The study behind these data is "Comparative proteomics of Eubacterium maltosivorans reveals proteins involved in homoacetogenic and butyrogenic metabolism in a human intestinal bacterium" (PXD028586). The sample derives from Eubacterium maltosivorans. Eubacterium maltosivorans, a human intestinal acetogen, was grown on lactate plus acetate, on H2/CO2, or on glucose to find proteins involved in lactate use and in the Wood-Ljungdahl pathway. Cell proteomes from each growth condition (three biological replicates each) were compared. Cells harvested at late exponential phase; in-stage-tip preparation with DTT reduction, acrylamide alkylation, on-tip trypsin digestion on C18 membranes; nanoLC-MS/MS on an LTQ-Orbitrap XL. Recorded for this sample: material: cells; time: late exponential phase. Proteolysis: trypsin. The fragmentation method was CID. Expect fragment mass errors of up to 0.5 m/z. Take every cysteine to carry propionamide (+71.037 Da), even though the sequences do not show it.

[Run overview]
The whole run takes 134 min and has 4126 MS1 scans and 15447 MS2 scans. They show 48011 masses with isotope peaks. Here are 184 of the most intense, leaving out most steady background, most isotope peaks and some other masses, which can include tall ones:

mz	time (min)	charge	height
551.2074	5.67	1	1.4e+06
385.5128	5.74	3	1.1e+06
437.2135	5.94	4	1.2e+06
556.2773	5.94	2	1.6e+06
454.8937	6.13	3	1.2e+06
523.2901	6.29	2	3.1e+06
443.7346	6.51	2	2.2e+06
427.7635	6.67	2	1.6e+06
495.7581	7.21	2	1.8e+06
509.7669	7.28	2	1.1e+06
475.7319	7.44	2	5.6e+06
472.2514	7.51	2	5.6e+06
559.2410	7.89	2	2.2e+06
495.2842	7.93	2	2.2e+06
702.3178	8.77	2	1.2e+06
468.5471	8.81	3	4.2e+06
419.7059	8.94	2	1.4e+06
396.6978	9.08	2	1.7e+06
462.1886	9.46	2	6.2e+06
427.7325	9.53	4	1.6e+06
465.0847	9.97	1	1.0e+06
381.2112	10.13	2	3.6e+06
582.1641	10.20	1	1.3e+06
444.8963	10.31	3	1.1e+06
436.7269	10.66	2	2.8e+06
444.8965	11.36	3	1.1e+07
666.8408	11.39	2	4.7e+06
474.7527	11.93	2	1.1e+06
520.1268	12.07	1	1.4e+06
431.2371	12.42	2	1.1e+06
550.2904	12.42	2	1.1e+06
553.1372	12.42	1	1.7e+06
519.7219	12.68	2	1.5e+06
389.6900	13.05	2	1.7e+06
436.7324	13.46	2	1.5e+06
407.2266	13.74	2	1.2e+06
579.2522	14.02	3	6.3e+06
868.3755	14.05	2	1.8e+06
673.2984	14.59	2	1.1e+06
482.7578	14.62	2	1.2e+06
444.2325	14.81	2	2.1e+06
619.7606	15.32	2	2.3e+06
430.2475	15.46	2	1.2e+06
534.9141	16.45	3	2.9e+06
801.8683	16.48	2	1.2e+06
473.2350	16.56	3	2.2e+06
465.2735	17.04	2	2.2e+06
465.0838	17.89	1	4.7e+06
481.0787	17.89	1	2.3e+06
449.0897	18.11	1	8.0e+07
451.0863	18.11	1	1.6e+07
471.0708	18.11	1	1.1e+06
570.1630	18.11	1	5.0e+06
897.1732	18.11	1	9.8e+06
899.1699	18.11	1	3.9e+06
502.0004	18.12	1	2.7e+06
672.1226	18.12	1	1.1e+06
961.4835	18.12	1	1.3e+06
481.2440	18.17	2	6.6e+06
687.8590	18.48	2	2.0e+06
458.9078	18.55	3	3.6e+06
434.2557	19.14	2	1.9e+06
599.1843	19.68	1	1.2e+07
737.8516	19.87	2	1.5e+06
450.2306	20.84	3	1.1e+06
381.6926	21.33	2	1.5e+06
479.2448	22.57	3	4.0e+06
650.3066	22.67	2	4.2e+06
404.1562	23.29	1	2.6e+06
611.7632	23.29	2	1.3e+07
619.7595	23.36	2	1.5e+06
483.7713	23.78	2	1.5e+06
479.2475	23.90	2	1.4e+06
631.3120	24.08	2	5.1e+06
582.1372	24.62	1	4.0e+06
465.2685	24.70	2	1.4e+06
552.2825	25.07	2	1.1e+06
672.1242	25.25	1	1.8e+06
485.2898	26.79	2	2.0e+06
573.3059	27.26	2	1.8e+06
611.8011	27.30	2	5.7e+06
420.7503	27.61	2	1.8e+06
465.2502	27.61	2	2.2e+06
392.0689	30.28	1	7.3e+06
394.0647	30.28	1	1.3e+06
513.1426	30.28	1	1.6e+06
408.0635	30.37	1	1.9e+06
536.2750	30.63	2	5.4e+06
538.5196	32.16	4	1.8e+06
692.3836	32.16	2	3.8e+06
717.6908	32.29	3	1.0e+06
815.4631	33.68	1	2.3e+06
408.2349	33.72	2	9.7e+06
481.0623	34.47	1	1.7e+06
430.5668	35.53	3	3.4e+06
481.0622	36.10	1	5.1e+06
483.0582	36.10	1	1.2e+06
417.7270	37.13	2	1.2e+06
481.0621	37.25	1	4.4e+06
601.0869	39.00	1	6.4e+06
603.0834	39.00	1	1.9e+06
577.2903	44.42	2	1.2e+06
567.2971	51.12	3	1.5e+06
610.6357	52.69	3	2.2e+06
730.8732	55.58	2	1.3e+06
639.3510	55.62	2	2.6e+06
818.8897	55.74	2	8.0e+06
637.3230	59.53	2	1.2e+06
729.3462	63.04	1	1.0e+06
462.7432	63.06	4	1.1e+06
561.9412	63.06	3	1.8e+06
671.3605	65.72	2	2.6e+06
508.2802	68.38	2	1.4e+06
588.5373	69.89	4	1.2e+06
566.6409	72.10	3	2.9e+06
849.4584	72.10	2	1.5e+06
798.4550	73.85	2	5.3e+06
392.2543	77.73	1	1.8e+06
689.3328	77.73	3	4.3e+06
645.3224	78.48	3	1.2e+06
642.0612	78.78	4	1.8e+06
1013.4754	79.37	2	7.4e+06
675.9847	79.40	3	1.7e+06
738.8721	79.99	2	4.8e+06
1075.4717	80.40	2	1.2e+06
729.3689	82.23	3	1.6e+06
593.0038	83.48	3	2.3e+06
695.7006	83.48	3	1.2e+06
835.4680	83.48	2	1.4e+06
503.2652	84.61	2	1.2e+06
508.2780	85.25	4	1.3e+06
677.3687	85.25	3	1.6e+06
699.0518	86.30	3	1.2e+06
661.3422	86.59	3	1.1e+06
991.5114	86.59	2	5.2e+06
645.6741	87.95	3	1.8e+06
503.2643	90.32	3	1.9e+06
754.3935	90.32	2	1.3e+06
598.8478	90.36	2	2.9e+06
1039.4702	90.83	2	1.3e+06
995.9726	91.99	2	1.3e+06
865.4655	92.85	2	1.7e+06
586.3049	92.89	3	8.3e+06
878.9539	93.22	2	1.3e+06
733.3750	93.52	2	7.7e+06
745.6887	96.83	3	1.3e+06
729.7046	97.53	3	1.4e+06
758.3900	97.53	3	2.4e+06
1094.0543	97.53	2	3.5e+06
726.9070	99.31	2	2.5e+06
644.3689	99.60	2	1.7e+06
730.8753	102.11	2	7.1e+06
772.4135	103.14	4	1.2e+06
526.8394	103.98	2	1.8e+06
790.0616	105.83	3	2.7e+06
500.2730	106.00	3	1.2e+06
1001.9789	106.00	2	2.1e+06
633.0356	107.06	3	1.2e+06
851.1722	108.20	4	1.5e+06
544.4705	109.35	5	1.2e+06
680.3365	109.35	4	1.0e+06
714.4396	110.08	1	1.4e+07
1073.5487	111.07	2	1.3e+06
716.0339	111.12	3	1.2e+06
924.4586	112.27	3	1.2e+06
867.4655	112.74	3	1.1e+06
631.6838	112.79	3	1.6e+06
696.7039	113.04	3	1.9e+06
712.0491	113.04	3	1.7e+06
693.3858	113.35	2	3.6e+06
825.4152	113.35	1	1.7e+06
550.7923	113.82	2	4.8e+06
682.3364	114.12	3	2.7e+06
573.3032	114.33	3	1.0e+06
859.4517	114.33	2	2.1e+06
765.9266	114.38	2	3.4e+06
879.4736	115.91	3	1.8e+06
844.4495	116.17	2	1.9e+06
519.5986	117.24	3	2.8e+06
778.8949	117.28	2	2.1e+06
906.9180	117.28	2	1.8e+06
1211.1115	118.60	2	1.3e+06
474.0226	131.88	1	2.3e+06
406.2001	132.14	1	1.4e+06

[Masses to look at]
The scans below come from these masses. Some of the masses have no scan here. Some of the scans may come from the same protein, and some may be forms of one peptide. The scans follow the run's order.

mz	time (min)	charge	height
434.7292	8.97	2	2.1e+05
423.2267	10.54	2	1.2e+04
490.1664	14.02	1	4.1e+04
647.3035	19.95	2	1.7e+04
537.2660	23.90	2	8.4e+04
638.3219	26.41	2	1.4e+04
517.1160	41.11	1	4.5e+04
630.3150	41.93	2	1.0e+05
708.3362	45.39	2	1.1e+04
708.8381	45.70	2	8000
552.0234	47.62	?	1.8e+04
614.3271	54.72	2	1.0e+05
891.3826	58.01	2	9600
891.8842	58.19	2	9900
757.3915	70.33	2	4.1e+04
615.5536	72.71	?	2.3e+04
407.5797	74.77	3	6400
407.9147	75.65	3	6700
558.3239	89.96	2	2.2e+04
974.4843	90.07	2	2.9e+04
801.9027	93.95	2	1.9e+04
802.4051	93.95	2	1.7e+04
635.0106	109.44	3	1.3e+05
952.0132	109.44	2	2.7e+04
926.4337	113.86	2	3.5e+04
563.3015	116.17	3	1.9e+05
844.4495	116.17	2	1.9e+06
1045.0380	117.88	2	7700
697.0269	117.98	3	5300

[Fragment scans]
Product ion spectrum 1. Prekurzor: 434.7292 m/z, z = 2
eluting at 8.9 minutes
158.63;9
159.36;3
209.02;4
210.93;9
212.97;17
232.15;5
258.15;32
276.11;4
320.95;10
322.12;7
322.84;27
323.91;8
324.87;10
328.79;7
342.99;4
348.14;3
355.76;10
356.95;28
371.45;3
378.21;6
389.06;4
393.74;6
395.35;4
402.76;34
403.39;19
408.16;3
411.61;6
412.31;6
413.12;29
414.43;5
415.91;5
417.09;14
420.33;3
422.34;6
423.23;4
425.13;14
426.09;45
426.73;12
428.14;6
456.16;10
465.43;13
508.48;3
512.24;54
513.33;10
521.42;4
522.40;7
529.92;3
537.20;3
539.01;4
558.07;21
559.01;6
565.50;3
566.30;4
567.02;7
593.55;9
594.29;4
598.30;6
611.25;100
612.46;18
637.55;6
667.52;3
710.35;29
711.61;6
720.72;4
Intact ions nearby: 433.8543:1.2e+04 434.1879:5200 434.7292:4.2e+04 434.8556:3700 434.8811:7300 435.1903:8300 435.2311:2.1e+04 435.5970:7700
Peaks accounted for:
276.11  y2
413.12  y3
512.24  y4
611.25  y5
710.35  y6
355.76  y6²⁺
258.15  b3
456.16  b5
594.29  y5-NH3
426.09  prec-H2O²⁺
513.33  y4+i
Sequence: TGVVVHQE
Confidence in the match: 99%
Runners-up: none close
Source protein: OsmC family peroxiredoxin (CPZ25_005310, A0A4P9C5M1)

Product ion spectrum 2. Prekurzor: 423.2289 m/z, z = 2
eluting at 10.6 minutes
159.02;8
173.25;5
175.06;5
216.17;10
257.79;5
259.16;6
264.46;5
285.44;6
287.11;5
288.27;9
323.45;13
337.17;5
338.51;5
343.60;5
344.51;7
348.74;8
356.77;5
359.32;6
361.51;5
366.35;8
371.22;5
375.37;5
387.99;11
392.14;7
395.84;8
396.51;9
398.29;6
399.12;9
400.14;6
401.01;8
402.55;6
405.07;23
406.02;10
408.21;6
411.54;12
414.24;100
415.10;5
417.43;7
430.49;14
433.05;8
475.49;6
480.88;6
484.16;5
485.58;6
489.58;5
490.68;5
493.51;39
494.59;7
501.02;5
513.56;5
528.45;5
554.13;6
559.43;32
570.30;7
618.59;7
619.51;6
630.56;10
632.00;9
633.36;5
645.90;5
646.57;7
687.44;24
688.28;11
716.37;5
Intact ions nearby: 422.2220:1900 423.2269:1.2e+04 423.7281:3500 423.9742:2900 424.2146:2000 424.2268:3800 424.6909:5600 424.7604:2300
Peaks accounted for:
175.06  y1
288.27  y2
359.32  y3
430.49  y4
559.43  y5
630.56  y6
687.44  y7
159.02  b2
216.17  b3
287.11  b4
398.29  b5-H2O
414.24  prec-H2O²⁺
688.28  y7+i
Sequence: TGGAEAALR
Confidence in the match: 99%
Runners-up: none close
Source protein: DUF4367 domain-containing protein (CPZ25_016480, A0A4P9CB36)

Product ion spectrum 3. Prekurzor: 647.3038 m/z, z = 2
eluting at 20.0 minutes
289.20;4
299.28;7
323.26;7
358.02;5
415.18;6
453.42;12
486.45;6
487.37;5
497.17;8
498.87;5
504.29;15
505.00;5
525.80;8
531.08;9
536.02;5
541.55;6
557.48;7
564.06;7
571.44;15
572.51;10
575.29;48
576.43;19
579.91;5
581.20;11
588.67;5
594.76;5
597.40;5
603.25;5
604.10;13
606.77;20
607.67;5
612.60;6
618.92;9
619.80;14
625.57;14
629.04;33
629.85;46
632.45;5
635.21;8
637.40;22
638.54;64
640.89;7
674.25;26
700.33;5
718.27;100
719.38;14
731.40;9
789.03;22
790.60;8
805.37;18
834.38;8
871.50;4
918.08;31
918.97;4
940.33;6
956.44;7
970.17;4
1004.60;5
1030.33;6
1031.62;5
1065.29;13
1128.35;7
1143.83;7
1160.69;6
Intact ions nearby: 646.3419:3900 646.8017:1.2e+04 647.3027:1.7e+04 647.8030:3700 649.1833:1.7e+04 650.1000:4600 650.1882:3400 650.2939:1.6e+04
Peaks accounted for:
504.29  y4
575.29  y5
674.25  y6
805.37  y7
1065.29  y9
597.40  y10²⁺
718.27  b6
918.08  b8
358.02  y3-NH3
700.33  b6-H2O
638.54  prec-NH3²⁺
576.43  y5+i
719.38  b6+i
918.97  b8+i
Sequence: VKEMMVAENQN via the M+1 peak
Confidence in the match: 99%
Runners-up: none close
Source protein: V-type ATP synthase subunit D (atpD, A0A4P9C6T3)

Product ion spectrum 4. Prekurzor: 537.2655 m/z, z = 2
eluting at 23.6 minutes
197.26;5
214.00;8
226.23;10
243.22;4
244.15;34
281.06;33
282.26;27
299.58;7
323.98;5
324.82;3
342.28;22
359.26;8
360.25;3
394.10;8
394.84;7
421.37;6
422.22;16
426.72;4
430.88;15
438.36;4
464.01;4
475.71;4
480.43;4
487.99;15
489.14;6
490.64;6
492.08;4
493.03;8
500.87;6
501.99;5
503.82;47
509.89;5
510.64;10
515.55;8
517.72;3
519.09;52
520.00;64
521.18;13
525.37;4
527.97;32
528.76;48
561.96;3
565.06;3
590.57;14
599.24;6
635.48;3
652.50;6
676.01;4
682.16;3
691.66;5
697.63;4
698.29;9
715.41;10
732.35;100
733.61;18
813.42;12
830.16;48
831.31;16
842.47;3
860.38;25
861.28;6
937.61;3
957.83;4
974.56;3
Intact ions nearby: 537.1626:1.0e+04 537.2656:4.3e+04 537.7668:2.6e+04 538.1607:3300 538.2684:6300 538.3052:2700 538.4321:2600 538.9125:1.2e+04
Peaks accounted for:
244.15  y2
359.26  y3
732.35  y6
860.38  y7
430.88  y7²⁺
974.56  y8
214.00  b2
342.28  b3
715.41  b6
830.16  b7
226.23  y2-H2O
842.47  y7-H2O
422.22  b4-NH3
698.29  b6-NH3
813.42  b7-NH3
487.99  y8²⁺ or y4
527.97  prec-H2O²⁺
831.31  b7+i
861.28  y7+i
Sequence: VNQPFEDPK
Confidence in the match: 99%
Runners-up: none close
Source protein: PRD domain-containing protein (CPZ25_020430, A0A4P9CFL4)

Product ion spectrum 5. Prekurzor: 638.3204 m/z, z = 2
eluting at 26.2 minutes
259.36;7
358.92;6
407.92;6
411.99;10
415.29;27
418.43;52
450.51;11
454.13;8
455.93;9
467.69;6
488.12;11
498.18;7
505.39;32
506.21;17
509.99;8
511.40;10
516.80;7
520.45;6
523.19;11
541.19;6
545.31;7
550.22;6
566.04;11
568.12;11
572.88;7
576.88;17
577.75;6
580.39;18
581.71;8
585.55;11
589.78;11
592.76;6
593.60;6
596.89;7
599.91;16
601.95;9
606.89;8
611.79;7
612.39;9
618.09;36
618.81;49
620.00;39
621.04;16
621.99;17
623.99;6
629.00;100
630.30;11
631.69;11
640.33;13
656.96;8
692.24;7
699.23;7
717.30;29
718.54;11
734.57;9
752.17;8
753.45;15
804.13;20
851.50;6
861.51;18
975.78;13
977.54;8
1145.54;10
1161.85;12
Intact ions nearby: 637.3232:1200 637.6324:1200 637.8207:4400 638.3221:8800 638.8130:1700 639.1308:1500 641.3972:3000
Peaks accounted for:
418.43  y4
505.39  y5
618.81  y6
717.30  y7
861.51  y9
975.78  y10
1161.85  y12
581.71  y12²⁺
640.33  b7-NH3
753.45  b8-NH3
629.00  prec-H2O²⁺
Sequence: IGENGSVLSGGER via the M+1 peak
Confidence in the match: 65%
Runners-up: IGEN[+0.9840]GSVLSGGER - 30%
Either deamidation, or the instrument picked a heavier isotope.
Source protein: ABC transporter ATP-binding protein (CPZ25_017520, A0A4P9CE98)

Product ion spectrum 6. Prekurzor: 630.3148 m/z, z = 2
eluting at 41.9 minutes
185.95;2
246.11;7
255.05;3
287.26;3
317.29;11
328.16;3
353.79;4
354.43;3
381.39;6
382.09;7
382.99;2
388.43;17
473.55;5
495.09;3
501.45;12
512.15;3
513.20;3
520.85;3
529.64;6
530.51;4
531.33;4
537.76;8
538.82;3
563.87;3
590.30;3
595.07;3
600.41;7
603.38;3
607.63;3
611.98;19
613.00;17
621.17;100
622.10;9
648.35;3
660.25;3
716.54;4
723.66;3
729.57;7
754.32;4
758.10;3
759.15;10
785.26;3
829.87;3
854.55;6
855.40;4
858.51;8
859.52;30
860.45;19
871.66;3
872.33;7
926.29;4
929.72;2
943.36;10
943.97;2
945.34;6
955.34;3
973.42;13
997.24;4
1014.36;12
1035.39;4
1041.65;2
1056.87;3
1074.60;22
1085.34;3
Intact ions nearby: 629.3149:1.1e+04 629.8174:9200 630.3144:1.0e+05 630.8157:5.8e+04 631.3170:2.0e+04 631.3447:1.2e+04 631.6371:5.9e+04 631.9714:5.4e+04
Peaks accounted for:
246.11  y2
317.29  y3
388.43  y4
501.45  y5
600.41  y6
729.57  y7
858.51  y8
973.42  y9
1074.60  y10
537.76  y10²⁺
287.26  b3
531.33  b5
660.25  b6
759.15  b7
872.33  b8
943.36  b9
1014.36  b10
854.55  b8-H2O
621.17  prec-H2O²⁺
Sequence: NATDEEVLAAAR
Confidence in the match: 99%
Runners-up: none close
Source protein: ABC transporter ATP-binding protein (CPZ25_017520, A0A4P9CE98)

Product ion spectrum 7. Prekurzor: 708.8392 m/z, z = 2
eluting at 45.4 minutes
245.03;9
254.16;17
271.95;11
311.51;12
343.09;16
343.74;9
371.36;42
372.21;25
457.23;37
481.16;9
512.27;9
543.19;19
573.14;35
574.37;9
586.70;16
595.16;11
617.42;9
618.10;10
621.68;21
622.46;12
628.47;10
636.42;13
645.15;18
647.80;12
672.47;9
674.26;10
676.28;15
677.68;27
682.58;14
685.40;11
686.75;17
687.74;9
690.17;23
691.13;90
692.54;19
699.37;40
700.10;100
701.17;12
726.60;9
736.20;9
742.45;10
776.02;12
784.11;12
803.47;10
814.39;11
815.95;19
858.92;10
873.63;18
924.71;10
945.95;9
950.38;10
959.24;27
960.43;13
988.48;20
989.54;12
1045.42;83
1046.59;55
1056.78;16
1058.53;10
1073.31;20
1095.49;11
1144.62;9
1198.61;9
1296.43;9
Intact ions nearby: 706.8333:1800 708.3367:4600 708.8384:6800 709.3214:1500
Peaks accounted for:
457.23  y4
988.48  y8
1045.42  y9
1144.62  y10
573.14  y10²⁺
271.95  b2
371.36  b3
543.19  b5
959.24  b8
1073.31  b9
254.16  b2-H2O
343.09  y3 or a3
700.10  prec-NH3²⁺
960.43  b8+i
989.54  y8+i
1046.59  y9+i
Sequence: CPVGDCLENPVK via the M+1 peak
Confidence in the match: 99%
Runners-up: none close
Source protein: OsmC family peroxiredoxin (CPZ25_005310, A0A4P9C5M1)

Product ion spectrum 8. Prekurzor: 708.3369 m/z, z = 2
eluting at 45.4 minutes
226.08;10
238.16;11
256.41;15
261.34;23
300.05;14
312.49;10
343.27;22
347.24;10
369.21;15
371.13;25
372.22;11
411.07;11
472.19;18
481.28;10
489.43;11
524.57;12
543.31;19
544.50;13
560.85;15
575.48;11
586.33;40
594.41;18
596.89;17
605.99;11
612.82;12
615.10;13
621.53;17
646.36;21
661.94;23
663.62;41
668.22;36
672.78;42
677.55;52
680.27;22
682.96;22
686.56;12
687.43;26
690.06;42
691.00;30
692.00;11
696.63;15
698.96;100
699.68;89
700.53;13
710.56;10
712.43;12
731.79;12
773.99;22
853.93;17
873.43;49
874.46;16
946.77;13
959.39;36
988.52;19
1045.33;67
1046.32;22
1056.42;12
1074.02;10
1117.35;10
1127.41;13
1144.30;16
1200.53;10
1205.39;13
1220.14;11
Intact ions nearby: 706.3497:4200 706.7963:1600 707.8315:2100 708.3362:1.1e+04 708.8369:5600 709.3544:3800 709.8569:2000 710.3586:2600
Peaks accounted for:
343.27  y3
586.33  y5
873.43  y7
988.52  y8
1045.33  y9
621.53  y11²⁺
371.13  b3
543.31  b5
959.39  b8
1056.42  b9-NH3
698.96  prec-H2O²⁺
874.46  y7+i
1046.32  y9+i
Sequence: CPVGDCLENPVK
Confidence in the match: 99%
Runners-up: none close
Source protein: OsmC family peroxiredoxin (CPZ25_005310, A0A4P9C5M1)

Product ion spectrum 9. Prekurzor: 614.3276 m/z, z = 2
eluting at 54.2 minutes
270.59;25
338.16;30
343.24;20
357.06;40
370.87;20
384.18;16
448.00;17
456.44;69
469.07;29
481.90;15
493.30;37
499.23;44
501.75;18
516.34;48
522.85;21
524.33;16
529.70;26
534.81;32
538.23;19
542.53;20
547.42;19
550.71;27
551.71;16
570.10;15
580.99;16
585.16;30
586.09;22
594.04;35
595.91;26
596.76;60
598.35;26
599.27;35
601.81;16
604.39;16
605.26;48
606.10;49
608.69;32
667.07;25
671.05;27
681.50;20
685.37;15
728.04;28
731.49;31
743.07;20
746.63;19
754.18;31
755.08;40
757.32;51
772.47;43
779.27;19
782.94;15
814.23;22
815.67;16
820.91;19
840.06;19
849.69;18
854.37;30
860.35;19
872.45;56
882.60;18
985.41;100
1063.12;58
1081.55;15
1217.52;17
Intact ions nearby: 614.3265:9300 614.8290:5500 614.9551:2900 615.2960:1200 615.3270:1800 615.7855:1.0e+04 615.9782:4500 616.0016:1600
Peaks accounted for:
456.44  y4
585.16  y5
757.32  y7
872.45  y8
985.41  y9
493.30  y9²⁺
772.47  b7
1081.55  b10
854.37  y8-H2O
338.16  b3-H2O
605.26  prec-H2O²⁺
606.10  prec-NH3²⁺
Sequence: EIIDGDEPLVK
Confidence in the match: 99%
Runners-up: none close
Source protein: DNA-directed RNA polymerase subunit omega (rpoZ, A0A4P9C6C9)

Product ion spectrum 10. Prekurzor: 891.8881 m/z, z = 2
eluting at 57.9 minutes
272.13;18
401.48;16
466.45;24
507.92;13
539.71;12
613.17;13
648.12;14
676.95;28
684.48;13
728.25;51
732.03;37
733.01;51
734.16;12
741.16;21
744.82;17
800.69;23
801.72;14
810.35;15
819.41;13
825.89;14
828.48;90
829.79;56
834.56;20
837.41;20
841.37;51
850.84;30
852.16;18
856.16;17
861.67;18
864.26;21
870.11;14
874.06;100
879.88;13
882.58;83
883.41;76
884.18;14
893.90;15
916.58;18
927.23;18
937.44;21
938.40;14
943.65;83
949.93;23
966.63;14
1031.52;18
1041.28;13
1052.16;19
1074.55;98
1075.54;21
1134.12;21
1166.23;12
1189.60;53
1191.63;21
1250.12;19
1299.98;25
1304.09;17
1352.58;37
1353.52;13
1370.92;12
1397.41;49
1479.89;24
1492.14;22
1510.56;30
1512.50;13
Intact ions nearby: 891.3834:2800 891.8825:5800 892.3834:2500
Peaks accounted for:
272.13  y2
466.45  y4
613.17  y5
684.48  y6
828.48  y8
943.65  y9
1074.55  y10
1189.60  y11
1352.58  y12
676.95  y12²⁺
741.16  y13²⁺
1510.56  b14
937.44  b8-NH3
882.58  prec-H2O²⁺
938.40  b8-NH3+i
1075.54  y10+i
1353.52  y12+i
Sequence: DSVQYDMDGSAFGHPR via the M+1 peak
Confidence in the match: 98%
Runners-up: none close
Source protein: adenosylhomocysteine nucleosidase (CPZ25_010860, A0A4V1GM25)

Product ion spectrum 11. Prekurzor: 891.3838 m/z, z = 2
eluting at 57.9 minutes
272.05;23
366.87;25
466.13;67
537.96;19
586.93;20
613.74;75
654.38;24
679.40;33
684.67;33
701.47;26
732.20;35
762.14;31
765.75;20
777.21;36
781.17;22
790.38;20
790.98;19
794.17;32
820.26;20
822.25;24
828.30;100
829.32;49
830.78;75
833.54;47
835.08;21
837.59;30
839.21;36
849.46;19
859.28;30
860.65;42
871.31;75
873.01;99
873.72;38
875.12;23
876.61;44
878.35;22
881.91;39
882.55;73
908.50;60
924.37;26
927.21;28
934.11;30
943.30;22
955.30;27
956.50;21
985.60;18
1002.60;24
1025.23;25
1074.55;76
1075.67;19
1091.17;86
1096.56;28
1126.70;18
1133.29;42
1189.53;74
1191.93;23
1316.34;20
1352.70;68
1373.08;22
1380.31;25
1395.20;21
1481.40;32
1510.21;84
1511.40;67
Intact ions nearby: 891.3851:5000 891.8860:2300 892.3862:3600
Peaks accounted for:
272.05  y2
466.13  y4
828.30  y8
943.30  y9
1074.55  y10
537.96  y10²⁺
1189.53  y11
1352.70  y12
790.38  y14²⁺
839.21  b7
1316.34  b12
822.25  b7-NH3
882.55  prec-H2O²⁺
829.32  y8+i
1075.67  y10+i
Sequence: DSVQYDMDGSAFGHPR
Confidence in the match: 99%
Runners-up: none close
Source protein: adenosylhomocysteine nucleosidase (CPZ25_010860, A0A4V1GM25)

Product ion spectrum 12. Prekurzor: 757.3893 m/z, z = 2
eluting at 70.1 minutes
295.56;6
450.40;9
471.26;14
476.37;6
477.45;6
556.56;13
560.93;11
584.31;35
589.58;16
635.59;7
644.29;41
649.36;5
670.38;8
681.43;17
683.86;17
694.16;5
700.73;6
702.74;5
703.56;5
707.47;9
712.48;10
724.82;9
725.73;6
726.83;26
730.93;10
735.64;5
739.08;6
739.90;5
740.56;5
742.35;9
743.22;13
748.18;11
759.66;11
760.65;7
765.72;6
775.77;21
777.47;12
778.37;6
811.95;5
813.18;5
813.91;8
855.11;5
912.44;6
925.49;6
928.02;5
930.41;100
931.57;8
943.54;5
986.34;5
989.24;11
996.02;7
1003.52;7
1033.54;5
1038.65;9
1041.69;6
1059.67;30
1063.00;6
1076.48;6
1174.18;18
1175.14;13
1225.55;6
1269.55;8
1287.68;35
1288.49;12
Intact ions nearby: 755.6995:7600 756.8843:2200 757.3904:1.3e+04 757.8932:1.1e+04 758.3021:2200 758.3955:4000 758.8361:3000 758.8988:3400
Peaks accounted for:
476.37  y5
589.58  y6
930.41  y9
1059.67  y10
1287.68  y12
644.29  y12²⁺
584.31  b5
681.43  b6
925.49  b8
1038.65  b9
912.44  y9-H2O
1041.69  y10-H2O
1269.55  y12-H2O
556.56  a5
931.57  y9+i
1288.49  y12+i
Sequence: ILLDEPEDLGGTNK
Confidence in the match: 99%
Runners-up: none close
Source protein: OsmC family peroxiredoxin (CPZ25_005310, A0A4P9C5M1)

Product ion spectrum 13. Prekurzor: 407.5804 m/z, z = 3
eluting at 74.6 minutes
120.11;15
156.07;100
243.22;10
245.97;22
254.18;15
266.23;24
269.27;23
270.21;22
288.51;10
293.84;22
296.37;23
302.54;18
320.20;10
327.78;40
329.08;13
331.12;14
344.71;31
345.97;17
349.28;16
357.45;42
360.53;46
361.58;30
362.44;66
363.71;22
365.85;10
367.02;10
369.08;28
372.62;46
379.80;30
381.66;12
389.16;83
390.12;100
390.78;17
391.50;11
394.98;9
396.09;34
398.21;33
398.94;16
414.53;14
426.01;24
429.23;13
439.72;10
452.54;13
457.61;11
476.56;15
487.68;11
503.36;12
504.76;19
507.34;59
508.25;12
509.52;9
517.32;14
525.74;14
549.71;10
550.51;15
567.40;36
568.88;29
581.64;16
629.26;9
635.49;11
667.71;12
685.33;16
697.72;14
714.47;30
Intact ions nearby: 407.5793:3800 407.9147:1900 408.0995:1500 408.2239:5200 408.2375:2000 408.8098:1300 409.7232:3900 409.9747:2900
Peaks accounted for:
360.53  y3
507.34  y4
327.78  y5²⁺
476.56  y8²⁺
567.40  b5
714.47  b6
120.11  F immonium
508.25  y4+i
Sequence: RLPLSFFGKR
Confidence in the match: 95%
Runners-up: none close
Source protein: ABC transporter ATP-binding protein (CPZ25_017520, A0A4P9CE98)

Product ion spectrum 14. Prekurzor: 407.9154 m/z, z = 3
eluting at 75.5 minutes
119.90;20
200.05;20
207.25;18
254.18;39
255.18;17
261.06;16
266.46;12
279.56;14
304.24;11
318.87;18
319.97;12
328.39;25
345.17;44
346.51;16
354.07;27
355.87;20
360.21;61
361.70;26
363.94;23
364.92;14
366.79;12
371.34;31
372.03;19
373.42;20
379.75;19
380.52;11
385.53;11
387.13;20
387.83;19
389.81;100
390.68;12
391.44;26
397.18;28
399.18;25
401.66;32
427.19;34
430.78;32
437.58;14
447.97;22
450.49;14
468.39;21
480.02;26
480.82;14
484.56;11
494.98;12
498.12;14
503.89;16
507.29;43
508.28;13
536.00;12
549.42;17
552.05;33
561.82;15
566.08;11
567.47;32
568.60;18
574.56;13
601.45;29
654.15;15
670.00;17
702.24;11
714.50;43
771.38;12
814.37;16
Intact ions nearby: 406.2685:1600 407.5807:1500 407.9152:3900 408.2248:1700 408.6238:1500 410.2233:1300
Peaks accounted for:
360.21  y3
507.29  y4
254.18  y4²⁺
371.34  y6²⁺
567.47  b5
714.50  b6
401.66  prec-H2O³⁺
119.90  F immonium
508.28  y4+i
Sequence: RLPLSFFGKR via the M+1 peak
Confidence in the match: 95%
Runners-up: none close
Source protein: ABC transporter ATP-binding protein (CPZ25_017520, A0A4P9CE98)

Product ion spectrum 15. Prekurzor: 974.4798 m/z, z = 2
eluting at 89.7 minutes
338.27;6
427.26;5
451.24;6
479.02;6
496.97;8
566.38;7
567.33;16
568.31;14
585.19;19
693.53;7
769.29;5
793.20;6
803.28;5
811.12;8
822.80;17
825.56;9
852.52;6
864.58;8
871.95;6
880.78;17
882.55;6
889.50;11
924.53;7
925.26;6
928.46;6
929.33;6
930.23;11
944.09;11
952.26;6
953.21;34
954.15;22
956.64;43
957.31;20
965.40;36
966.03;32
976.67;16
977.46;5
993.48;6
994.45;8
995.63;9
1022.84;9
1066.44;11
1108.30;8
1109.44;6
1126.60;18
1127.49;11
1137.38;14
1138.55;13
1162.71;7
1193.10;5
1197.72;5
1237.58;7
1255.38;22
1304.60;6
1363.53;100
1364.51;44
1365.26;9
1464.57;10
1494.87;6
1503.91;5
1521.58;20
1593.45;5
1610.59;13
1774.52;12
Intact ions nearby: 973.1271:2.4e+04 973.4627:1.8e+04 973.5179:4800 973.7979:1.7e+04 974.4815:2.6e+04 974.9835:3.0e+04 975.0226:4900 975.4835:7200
Peaks accounted for:
338.27  y2
451.24  y3
953.21  y8
1066.44  y9
1137.38  y10
1363.53  y12
1464.57  y13
1521.58  y14
825.56  y15²⁺
889.50  y16²⁺
427.26  b4
585.19  b6
811.12  b8
995.63  b10
1126.60  b11
1255.38  b12
1610.59  b16
567.33  b6-H2O
793.20  b8-H2O
1108.30  b11-H2O
1237.58  b12-H2O
1593.45  b16-NH3
965.40  prec-H2O²⁺
954.15  y8+i
1127.49  b11+i
1364.51  y12+i
Sequence: VAQQGTPEALMEQGGLYR
Confidence in the match: 99%
Runners-up: none close
Source protein: ABC transporter ATP-binding protein (CPZ25_017520, A0A4P9CE98)

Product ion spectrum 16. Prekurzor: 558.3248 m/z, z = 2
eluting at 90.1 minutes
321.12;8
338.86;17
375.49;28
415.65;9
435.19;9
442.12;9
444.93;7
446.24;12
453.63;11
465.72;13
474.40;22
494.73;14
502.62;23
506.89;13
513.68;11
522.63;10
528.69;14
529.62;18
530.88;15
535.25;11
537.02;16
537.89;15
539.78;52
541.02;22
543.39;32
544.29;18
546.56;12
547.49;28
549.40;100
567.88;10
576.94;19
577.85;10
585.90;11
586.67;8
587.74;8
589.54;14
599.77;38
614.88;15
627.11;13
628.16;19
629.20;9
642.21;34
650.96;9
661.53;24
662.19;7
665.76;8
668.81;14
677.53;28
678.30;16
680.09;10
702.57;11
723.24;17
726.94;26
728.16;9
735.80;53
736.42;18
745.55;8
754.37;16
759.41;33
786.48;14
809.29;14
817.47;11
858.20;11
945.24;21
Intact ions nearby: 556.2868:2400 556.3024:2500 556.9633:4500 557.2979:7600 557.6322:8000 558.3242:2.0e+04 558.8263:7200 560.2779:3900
Peaks accounted for:
474.40  y4
702.57  y6
759.41  y7
642.21  b7
549.40  prec-H2O²⁺
Sequence: GLSVGDIVISR
Confidence in the match: 99%
Runners-up: none close
Source protein: adenosylhomocysteine nucleosidase (CPZ25_010860, A0A4V1GM25)

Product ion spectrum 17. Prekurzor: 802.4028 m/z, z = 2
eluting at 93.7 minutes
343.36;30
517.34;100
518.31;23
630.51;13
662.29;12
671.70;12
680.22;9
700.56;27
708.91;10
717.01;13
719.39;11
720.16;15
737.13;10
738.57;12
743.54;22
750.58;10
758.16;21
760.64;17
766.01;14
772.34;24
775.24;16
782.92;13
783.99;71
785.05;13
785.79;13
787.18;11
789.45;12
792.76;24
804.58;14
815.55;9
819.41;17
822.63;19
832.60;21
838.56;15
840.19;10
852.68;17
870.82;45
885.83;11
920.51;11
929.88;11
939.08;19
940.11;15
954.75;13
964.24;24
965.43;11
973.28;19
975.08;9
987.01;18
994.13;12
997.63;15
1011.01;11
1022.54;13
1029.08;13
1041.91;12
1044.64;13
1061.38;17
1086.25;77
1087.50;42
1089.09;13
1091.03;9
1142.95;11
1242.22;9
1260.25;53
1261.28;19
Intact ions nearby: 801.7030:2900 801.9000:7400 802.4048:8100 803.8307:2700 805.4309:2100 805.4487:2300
Peaks accounted for:
343.36  y3
517.34  y4
743.54  y6
1044.64  y9
789.45  b8
973.28  b10
1086.25  b11
792.76  prec-H2O²⁺
518.31  y4+i
Sequence: MGEAAVTEALLCPAR via the M+1 peak
Confidence in the match: 35%
Runners-up: none close
Source protein: V-type ATP synthase subunit D (atpD, A0A4P9C6T3), if the peptide is right

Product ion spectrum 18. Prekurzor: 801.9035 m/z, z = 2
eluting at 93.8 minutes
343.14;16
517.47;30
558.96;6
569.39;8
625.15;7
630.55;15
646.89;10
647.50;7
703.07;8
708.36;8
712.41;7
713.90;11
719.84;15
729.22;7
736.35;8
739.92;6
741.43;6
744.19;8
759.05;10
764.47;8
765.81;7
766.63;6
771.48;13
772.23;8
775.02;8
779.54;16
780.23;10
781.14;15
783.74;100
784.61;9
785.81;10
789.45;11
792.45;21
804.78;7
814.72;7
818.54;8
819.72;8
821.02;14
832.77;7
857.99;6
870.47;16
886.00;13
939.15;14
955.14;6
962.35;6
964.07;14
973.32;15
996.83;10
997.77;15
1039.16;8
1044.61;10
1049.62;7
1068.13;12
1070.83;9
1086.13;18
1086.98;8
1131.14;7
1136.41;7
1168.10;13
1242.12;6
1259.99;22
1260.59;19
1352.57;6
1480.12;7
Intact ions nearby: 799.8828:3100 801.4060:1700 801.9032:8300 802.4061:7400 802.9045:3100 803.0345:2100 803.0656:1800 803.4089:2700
Peaks accounted for:
343.14  y3
517.47  y4
630.55  y5
1044.61  y9
736.35  y14²⁺
789.45  b8
973.32  b10
1260.59  b12
771.48  b8-H2O
Sequence: MGEAAVTEALLCPAR
Confidence in the match: 99%
Runners-up: none close
Source protein: V-type ATP synthase subunit D (atpD, A0A4P9C6T3)

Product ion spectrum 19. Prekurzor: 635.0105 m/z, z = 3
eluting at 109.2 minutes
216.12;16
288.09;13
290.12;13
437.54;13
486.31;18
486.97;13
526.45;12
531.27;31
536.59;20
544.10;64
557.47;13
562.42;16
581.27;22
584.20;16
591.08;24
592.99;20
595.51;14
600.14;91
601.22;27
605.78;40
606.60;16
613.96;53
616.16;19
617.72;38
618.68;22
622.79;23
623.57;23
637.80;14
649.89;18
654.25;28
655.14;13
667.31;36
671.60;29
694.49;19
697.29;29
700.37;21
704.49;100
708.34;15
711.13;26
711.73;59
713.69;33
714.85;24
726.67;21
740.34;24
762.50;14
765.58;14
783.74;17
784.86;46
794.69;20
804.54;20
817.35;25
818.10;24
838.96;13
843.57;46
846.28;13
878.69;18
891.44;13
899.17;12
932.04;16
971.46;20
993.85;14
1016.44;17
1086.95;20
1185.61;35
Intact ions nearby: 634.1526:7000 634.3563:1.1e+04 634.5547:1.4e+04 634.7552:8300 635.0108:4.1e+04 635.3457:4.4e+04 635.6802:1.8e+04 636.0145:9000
Peaks accounted for:
605.78  y5
704.49  y6
531.27  y9²⁺
216.12  b2
671.60  b6
843.57  b8
971.46  b9
544.10  b10²⁺
649.89  b12²⁺
700.37  b13²⁺
486.31  b9²⁺ or y4-H2O
600.14  b11²⁺ or y16-H2O³⁺
606.60  y5+i
Sequence: SKNLLDDGQDIVTPLFK
Confidence in the match: 99%
Runners-up: none close
Source protein: DUF7973 domain-containing protein (CPZ25_010655, A0A4V1GM21)

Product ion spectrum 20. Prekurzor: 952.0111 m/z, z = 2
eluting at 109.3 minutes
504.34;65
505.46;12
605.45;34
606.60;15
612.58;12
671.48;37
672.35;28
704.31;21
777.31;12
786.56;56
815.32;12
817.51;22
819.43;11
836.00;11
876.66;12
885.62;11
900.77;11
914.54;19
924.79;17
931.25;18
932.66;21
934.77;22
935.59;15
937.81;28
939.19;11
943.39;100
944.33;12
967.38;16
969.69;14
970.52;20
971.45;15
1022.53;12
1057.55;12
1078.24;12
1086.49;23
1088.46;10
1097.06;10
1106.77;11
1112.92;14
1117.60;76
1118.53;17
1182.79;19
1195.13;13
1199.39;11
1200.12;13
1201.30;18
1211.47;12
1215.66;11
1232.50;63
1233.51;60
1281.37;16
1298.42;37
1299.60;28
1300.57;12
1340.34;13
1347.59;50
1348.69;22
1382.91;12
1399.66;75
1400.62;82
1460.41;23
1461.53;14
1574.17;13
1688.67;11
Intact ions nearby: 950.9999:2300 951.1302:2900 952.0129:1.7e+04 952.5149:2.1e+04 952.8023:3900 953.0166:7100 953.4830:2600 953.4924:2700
The same neutral mass as scan 19, in a different charge state and at about the same time. Recurring here: scan 19's b6, y5 and y6.
Peaks accounted for:
504.34  y4
605.45  y5
704.31  y6
817.51  y7
932.66  y8
1117.60  y10
1232.50  y11
1347.59  y12
671.48  b6
786.56  b7
1086.49  b10
1199.39  b11
1298.42  b12
1399.66  b13
914.54  y8-H2O
1215.66  y11-NH3
943.39  prec-H2O²⁺
505.46  y4+i
606.60  y5+i
1118.53  y10+i
1233.51  y11+i
1299.60  b12+i
1348.69  y12+i
1400.62  b13+i
Sequence: SKNLLDDGQDIVTPLFK
Confidence in the match: 99%
Runners-up: none close
Source protein: DUF7973 domain-containing protein (CPZ25_010655, A0A4V1GM21)

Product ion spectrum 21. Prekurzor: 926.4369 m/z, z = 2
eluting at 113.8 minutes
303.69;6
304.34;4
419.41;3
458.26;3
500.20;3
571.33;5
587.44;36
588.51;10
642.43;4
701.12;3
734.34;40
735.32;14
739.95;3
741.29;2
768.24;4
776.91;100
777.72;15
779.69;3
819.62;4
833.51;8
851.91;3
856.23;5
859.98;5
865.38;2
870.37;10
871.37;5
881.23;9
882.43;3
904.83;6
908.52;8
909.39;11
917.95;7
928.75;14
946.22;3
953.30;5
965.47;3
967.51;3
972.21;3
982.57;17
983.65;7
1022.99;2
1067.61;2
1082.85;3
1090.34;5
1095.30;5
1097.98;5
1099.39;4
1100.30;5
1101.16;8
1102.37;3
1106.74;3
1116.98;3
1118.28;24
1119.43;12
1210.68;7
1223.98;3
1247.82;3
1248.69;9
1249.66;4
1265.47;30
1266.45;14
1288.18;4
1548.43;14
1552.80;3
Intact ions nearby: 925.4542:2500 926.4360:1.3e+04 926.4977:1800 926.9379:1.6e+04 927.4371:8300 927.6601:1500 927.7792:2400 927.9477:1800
Peaks accounted for:
587.44  y5
734.34  y6
881.23  y7
982.57  y8
1210.68  y10
1552.80  y13
776.91  y13²⁺
833.51  y14²⁺
870.37  b8
1118.28  b10
1265.47  b11
1548.43  b14
965.47  y8-NH3
953.30  b9-H2O
1100.30  b10-H2O
1248.69  b11-NH3
588.51  y5+i
735.32  y6+i
871.37  b8+i
983.65  y8+i
1119.43  b10+i
1249.66  b11-NH3+i
1266.45  b11+i
Sequence: GEIPNMDITFFPADER
Confidence in the match: 99%
Runners-up: none close
Source protein: adenosylhomocysteine nucleosidase (CPZ25_010860, A0A4V1GM25)

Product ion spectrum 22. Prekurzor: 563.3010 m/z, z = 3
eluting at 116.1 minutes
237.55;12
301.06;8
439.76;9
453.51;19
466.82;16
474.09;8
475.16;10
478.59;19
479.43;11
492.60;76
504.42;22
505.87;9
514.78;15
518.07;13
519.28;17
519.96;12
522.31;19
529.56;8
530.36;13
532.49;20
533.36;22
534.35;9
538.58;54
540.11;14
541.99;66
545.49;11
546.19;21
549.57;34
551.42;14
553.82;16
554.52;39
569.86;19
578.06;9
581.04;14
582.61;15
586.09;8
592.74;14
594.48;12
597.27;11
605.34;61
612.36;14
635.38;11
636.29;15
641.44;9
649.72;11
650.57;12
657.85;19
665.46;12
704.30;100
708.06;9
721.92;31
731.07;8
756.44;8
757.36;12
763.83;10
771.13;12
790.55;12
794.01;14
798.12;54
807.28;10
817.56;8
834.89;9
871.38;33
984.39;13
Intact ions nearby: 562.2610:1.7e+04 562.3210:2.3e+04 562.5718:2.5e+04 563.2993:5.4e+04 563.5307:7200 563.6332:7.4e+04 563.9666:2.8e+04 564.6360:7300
Against scan 20, this peptide measures about 215.13 Da lighter. Shared peaks include scan 20's y4, y5, y6 and y7. Shifted by that mass: scan 20's b10 to 871.38 (b8 here), b11 to 984.39 (b9 here).
Peaks accounted for:
504.42  y4
605.34  y5
704.30  y6
817.56  y7
466.82  y8²⁺
731.07  y13²⁺
756.44  b7
871.38  b8
984.39  b9
492.60  b9²⁺
541.99  b10²⁺
592.74  b11²⁺
641.44  b12²⁺
Sequence: NLLDDGQDIVTPLFK
Confidence in the match: 99%
Runners-up: none close
Source protein: DUF7973 domain-containing protein (CPZ25_010655, A0A4V1GM21)

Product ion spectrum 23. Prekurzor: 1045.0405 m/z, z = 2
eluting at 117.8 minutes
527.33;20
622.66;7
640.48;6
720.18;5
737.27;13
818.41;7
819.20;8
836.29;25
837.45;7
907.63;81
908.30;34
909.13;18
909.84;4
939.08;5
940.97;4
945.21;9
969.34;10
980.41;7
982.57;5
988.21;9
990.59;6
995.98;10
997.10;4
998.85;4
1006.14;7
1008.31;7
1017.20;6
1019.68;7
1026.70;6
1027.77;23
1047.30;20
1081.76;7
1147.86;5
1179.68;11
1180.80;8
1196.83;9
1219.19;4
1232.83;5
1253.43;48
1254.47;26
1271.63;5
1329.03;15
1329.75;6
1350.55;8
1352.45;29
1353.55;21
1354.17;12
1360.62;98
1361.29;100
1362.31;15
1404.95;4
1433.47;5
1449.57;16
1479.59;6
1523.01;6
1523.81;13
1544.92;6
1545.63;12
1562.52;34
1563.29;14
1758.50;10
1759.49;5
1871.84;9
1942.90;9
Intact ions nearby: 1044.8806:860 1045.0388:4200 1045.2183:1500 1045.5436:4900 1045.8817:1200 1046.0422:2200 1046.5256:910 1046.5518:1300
Peaks accounted for:
527.33  y5
640.48  y6
982.57  y9
1196.83  y11
1253.43  y12
1352.45  y13
988.21  y18²⁺
737.27  b6
836.29  b7
1008.31  b9
1350.55  b12
1449.57  b13
1562.52  b14
1758.50  b16
1871.84  b17
1942.90  b18
1179.68  y11-NH3
720.18  b6-NH3
818.41  b7-H2O
819.20  b7-NH3
1545.63  b14-NH3
980.41  a9
837.45  b7+i
1180.80  y11-NH3+i
1254.47  y12+i
1353.55  y13+i
1759.49  b16+i
Sequence: NCDYGIVGDVNEVLPVLAK
Confidence in the match: 99%
Runners-up: none close
Source protein: Acyl-CoA dehydrogenase (CPZ25_000965, A0A4V1GLI8)

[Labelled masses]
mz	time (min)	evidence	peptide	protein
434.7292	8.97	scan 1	TGVVVHQE	OsmC family peroxiredoxin (A0A4P9C5M1)
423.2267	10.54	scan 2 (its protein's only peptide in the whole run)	TGGAEAALR	DUF4367 domain-containing protein (A0A4P9CB36) (rests on one peptide)
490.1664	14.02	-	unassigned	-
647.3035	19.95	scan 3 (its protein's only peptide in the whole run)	VKEMMVAENQN via the M+1 peak	atpD (rests on one peptide)
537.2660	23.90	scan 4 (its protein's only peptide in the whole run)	VNQPFEDPK	PRD domain-containing protein (A0A4P9CFL4) (rests on one peptide)
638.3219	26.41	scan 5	IGENGSVLSGGER via the M+1 peak (uncertain)	ABC transporter ATP-binding protein (A0A4P9CE98)
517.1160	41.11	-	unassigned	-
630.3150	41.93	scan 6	NATDEEVLAAAR	ABC transporter ATP-binding protein (A0A4P9CE98)
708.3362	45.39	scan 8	CPVGDCLENPVK	OsmC family peroxiredoxin (A0A4P9C5M1)
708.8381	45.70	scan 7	CPVGDCLENPVK via the M+1 peak	OsmC family peroxiredoxin (A0A4P9C5M1)
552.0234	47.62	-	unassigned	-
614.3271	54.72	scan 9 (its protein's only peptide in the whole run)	EIIDGDEPLVK	rpoZ (rests on one peptide)
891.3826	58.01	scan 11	DSVQYDMDGSAFGHPR	adenosylhomocysteine nucleosidase (A0A4V1GM25)
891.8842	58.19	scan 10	DSVQYDMDGSAFGHPR via the M+1 peak	adenosylhomocysteine nucleosidase (A0A4V1GM25)
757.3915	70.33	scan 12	ILLDEPEDLGGTNK	OsmC family peroxiredoxin (A0A4P9C5M1)
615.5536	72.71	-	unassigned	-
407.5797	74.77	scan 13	RLPLSFFGKR	ABC transporter ATP-binding protein (A0A4P9CE98)
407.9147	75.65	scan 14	RLPLSFFGKR via the M+1 peak	ABC transporter ATP-binding protein (A0A4P9CE98)
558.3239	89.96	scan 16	GLSVGDIVISR	adenosylhomocysteine nucleosidase (A0A4V1GM25)
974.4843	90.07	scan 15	VAQQGTPEALMEQGGLYR	ABC transporter ATP-binding protein (A0A4P9CE98)
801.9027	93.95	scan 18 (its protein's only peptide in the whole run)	MGEAAVTEALLCPAR	atpD (rests on one peptide)
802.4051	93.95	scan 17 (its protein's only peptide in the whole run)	MGEAAVTEALLCPAR via the M+1 peak (only a guess)	atpD, if the peptide is right (rests on one peptide)
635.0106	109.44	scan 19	SKNLLDDGQDIVTPLFK	DUF7973 domain-containing protein (A0A4V1GM21)
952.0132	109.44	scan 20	SKNLLDDGQDIVTPLFK	DUF7973 domain-containing protein (A0A4V1GM21)
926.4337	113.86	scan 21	GEIPNMDITFFPADER	adenosylhomocysteine nucleosidase (A0A4V1GM25)
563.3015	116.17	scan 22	NLLDDGQDIVTPLFK	DUF7973 domain-containing protein (A0A4V1GM21)
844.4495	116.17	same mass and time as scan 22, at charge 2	NLLDDGQDIVTPLFK	DUF7973 domain-containing protein (A0A4V1GM21)
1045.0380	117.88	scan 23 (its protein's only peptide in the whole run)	NCDYGIVGDVNEVLPVLAK	Acyl-CoA dehydrogenase (A0A4V1GLI8) (rests on one peptide)
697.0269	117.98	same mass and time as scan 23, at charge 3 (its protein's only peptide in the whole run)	NCDYGIVGDVNEVLPVLAK	Acyl-CoA dehydrogenase (A0A4V1GLI8) (rests on one peptide)

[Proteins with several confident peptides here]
- Scans 1, 7, 8 and 12: 3 peptides of OsmC family peroxiredoxin (CPZ25_005310, A0A4P9C5M1). These scans cover residues 27-40, 127-138 and 142-149 of its 149 residues.
- Scans 3 and 18: 2 peptides of V-type ATP synthase subunit D (atpD, A0A4P9C6T3). These scans cover residues 72-86 and 201-211 of its 211 residues. Scan 17 may belong here too.
- Scans 5, 6, 13, 14 and 15: 4 peptides of ABC transporter ATP-binding protein (CPZ25_017520, A0A4P9CE98). These scans cover residues 107-116, 437-448, 467-479 and 549-566 of its 580 residues.
- Scans 10, 11, 16 and 21: 3 peptides of adenosylhomocysteine nucleosidase (CPZ25_010860, A0A4V1GM25). These scans cover residues 82-124 of its 228 residues.
- Scans 19, 20 and 22: 2 peptides of DUF7973 domain-containing protein (CPZ25_010655, A0A4V1GM21). These scans cover residues 73-89 of its 313 residues.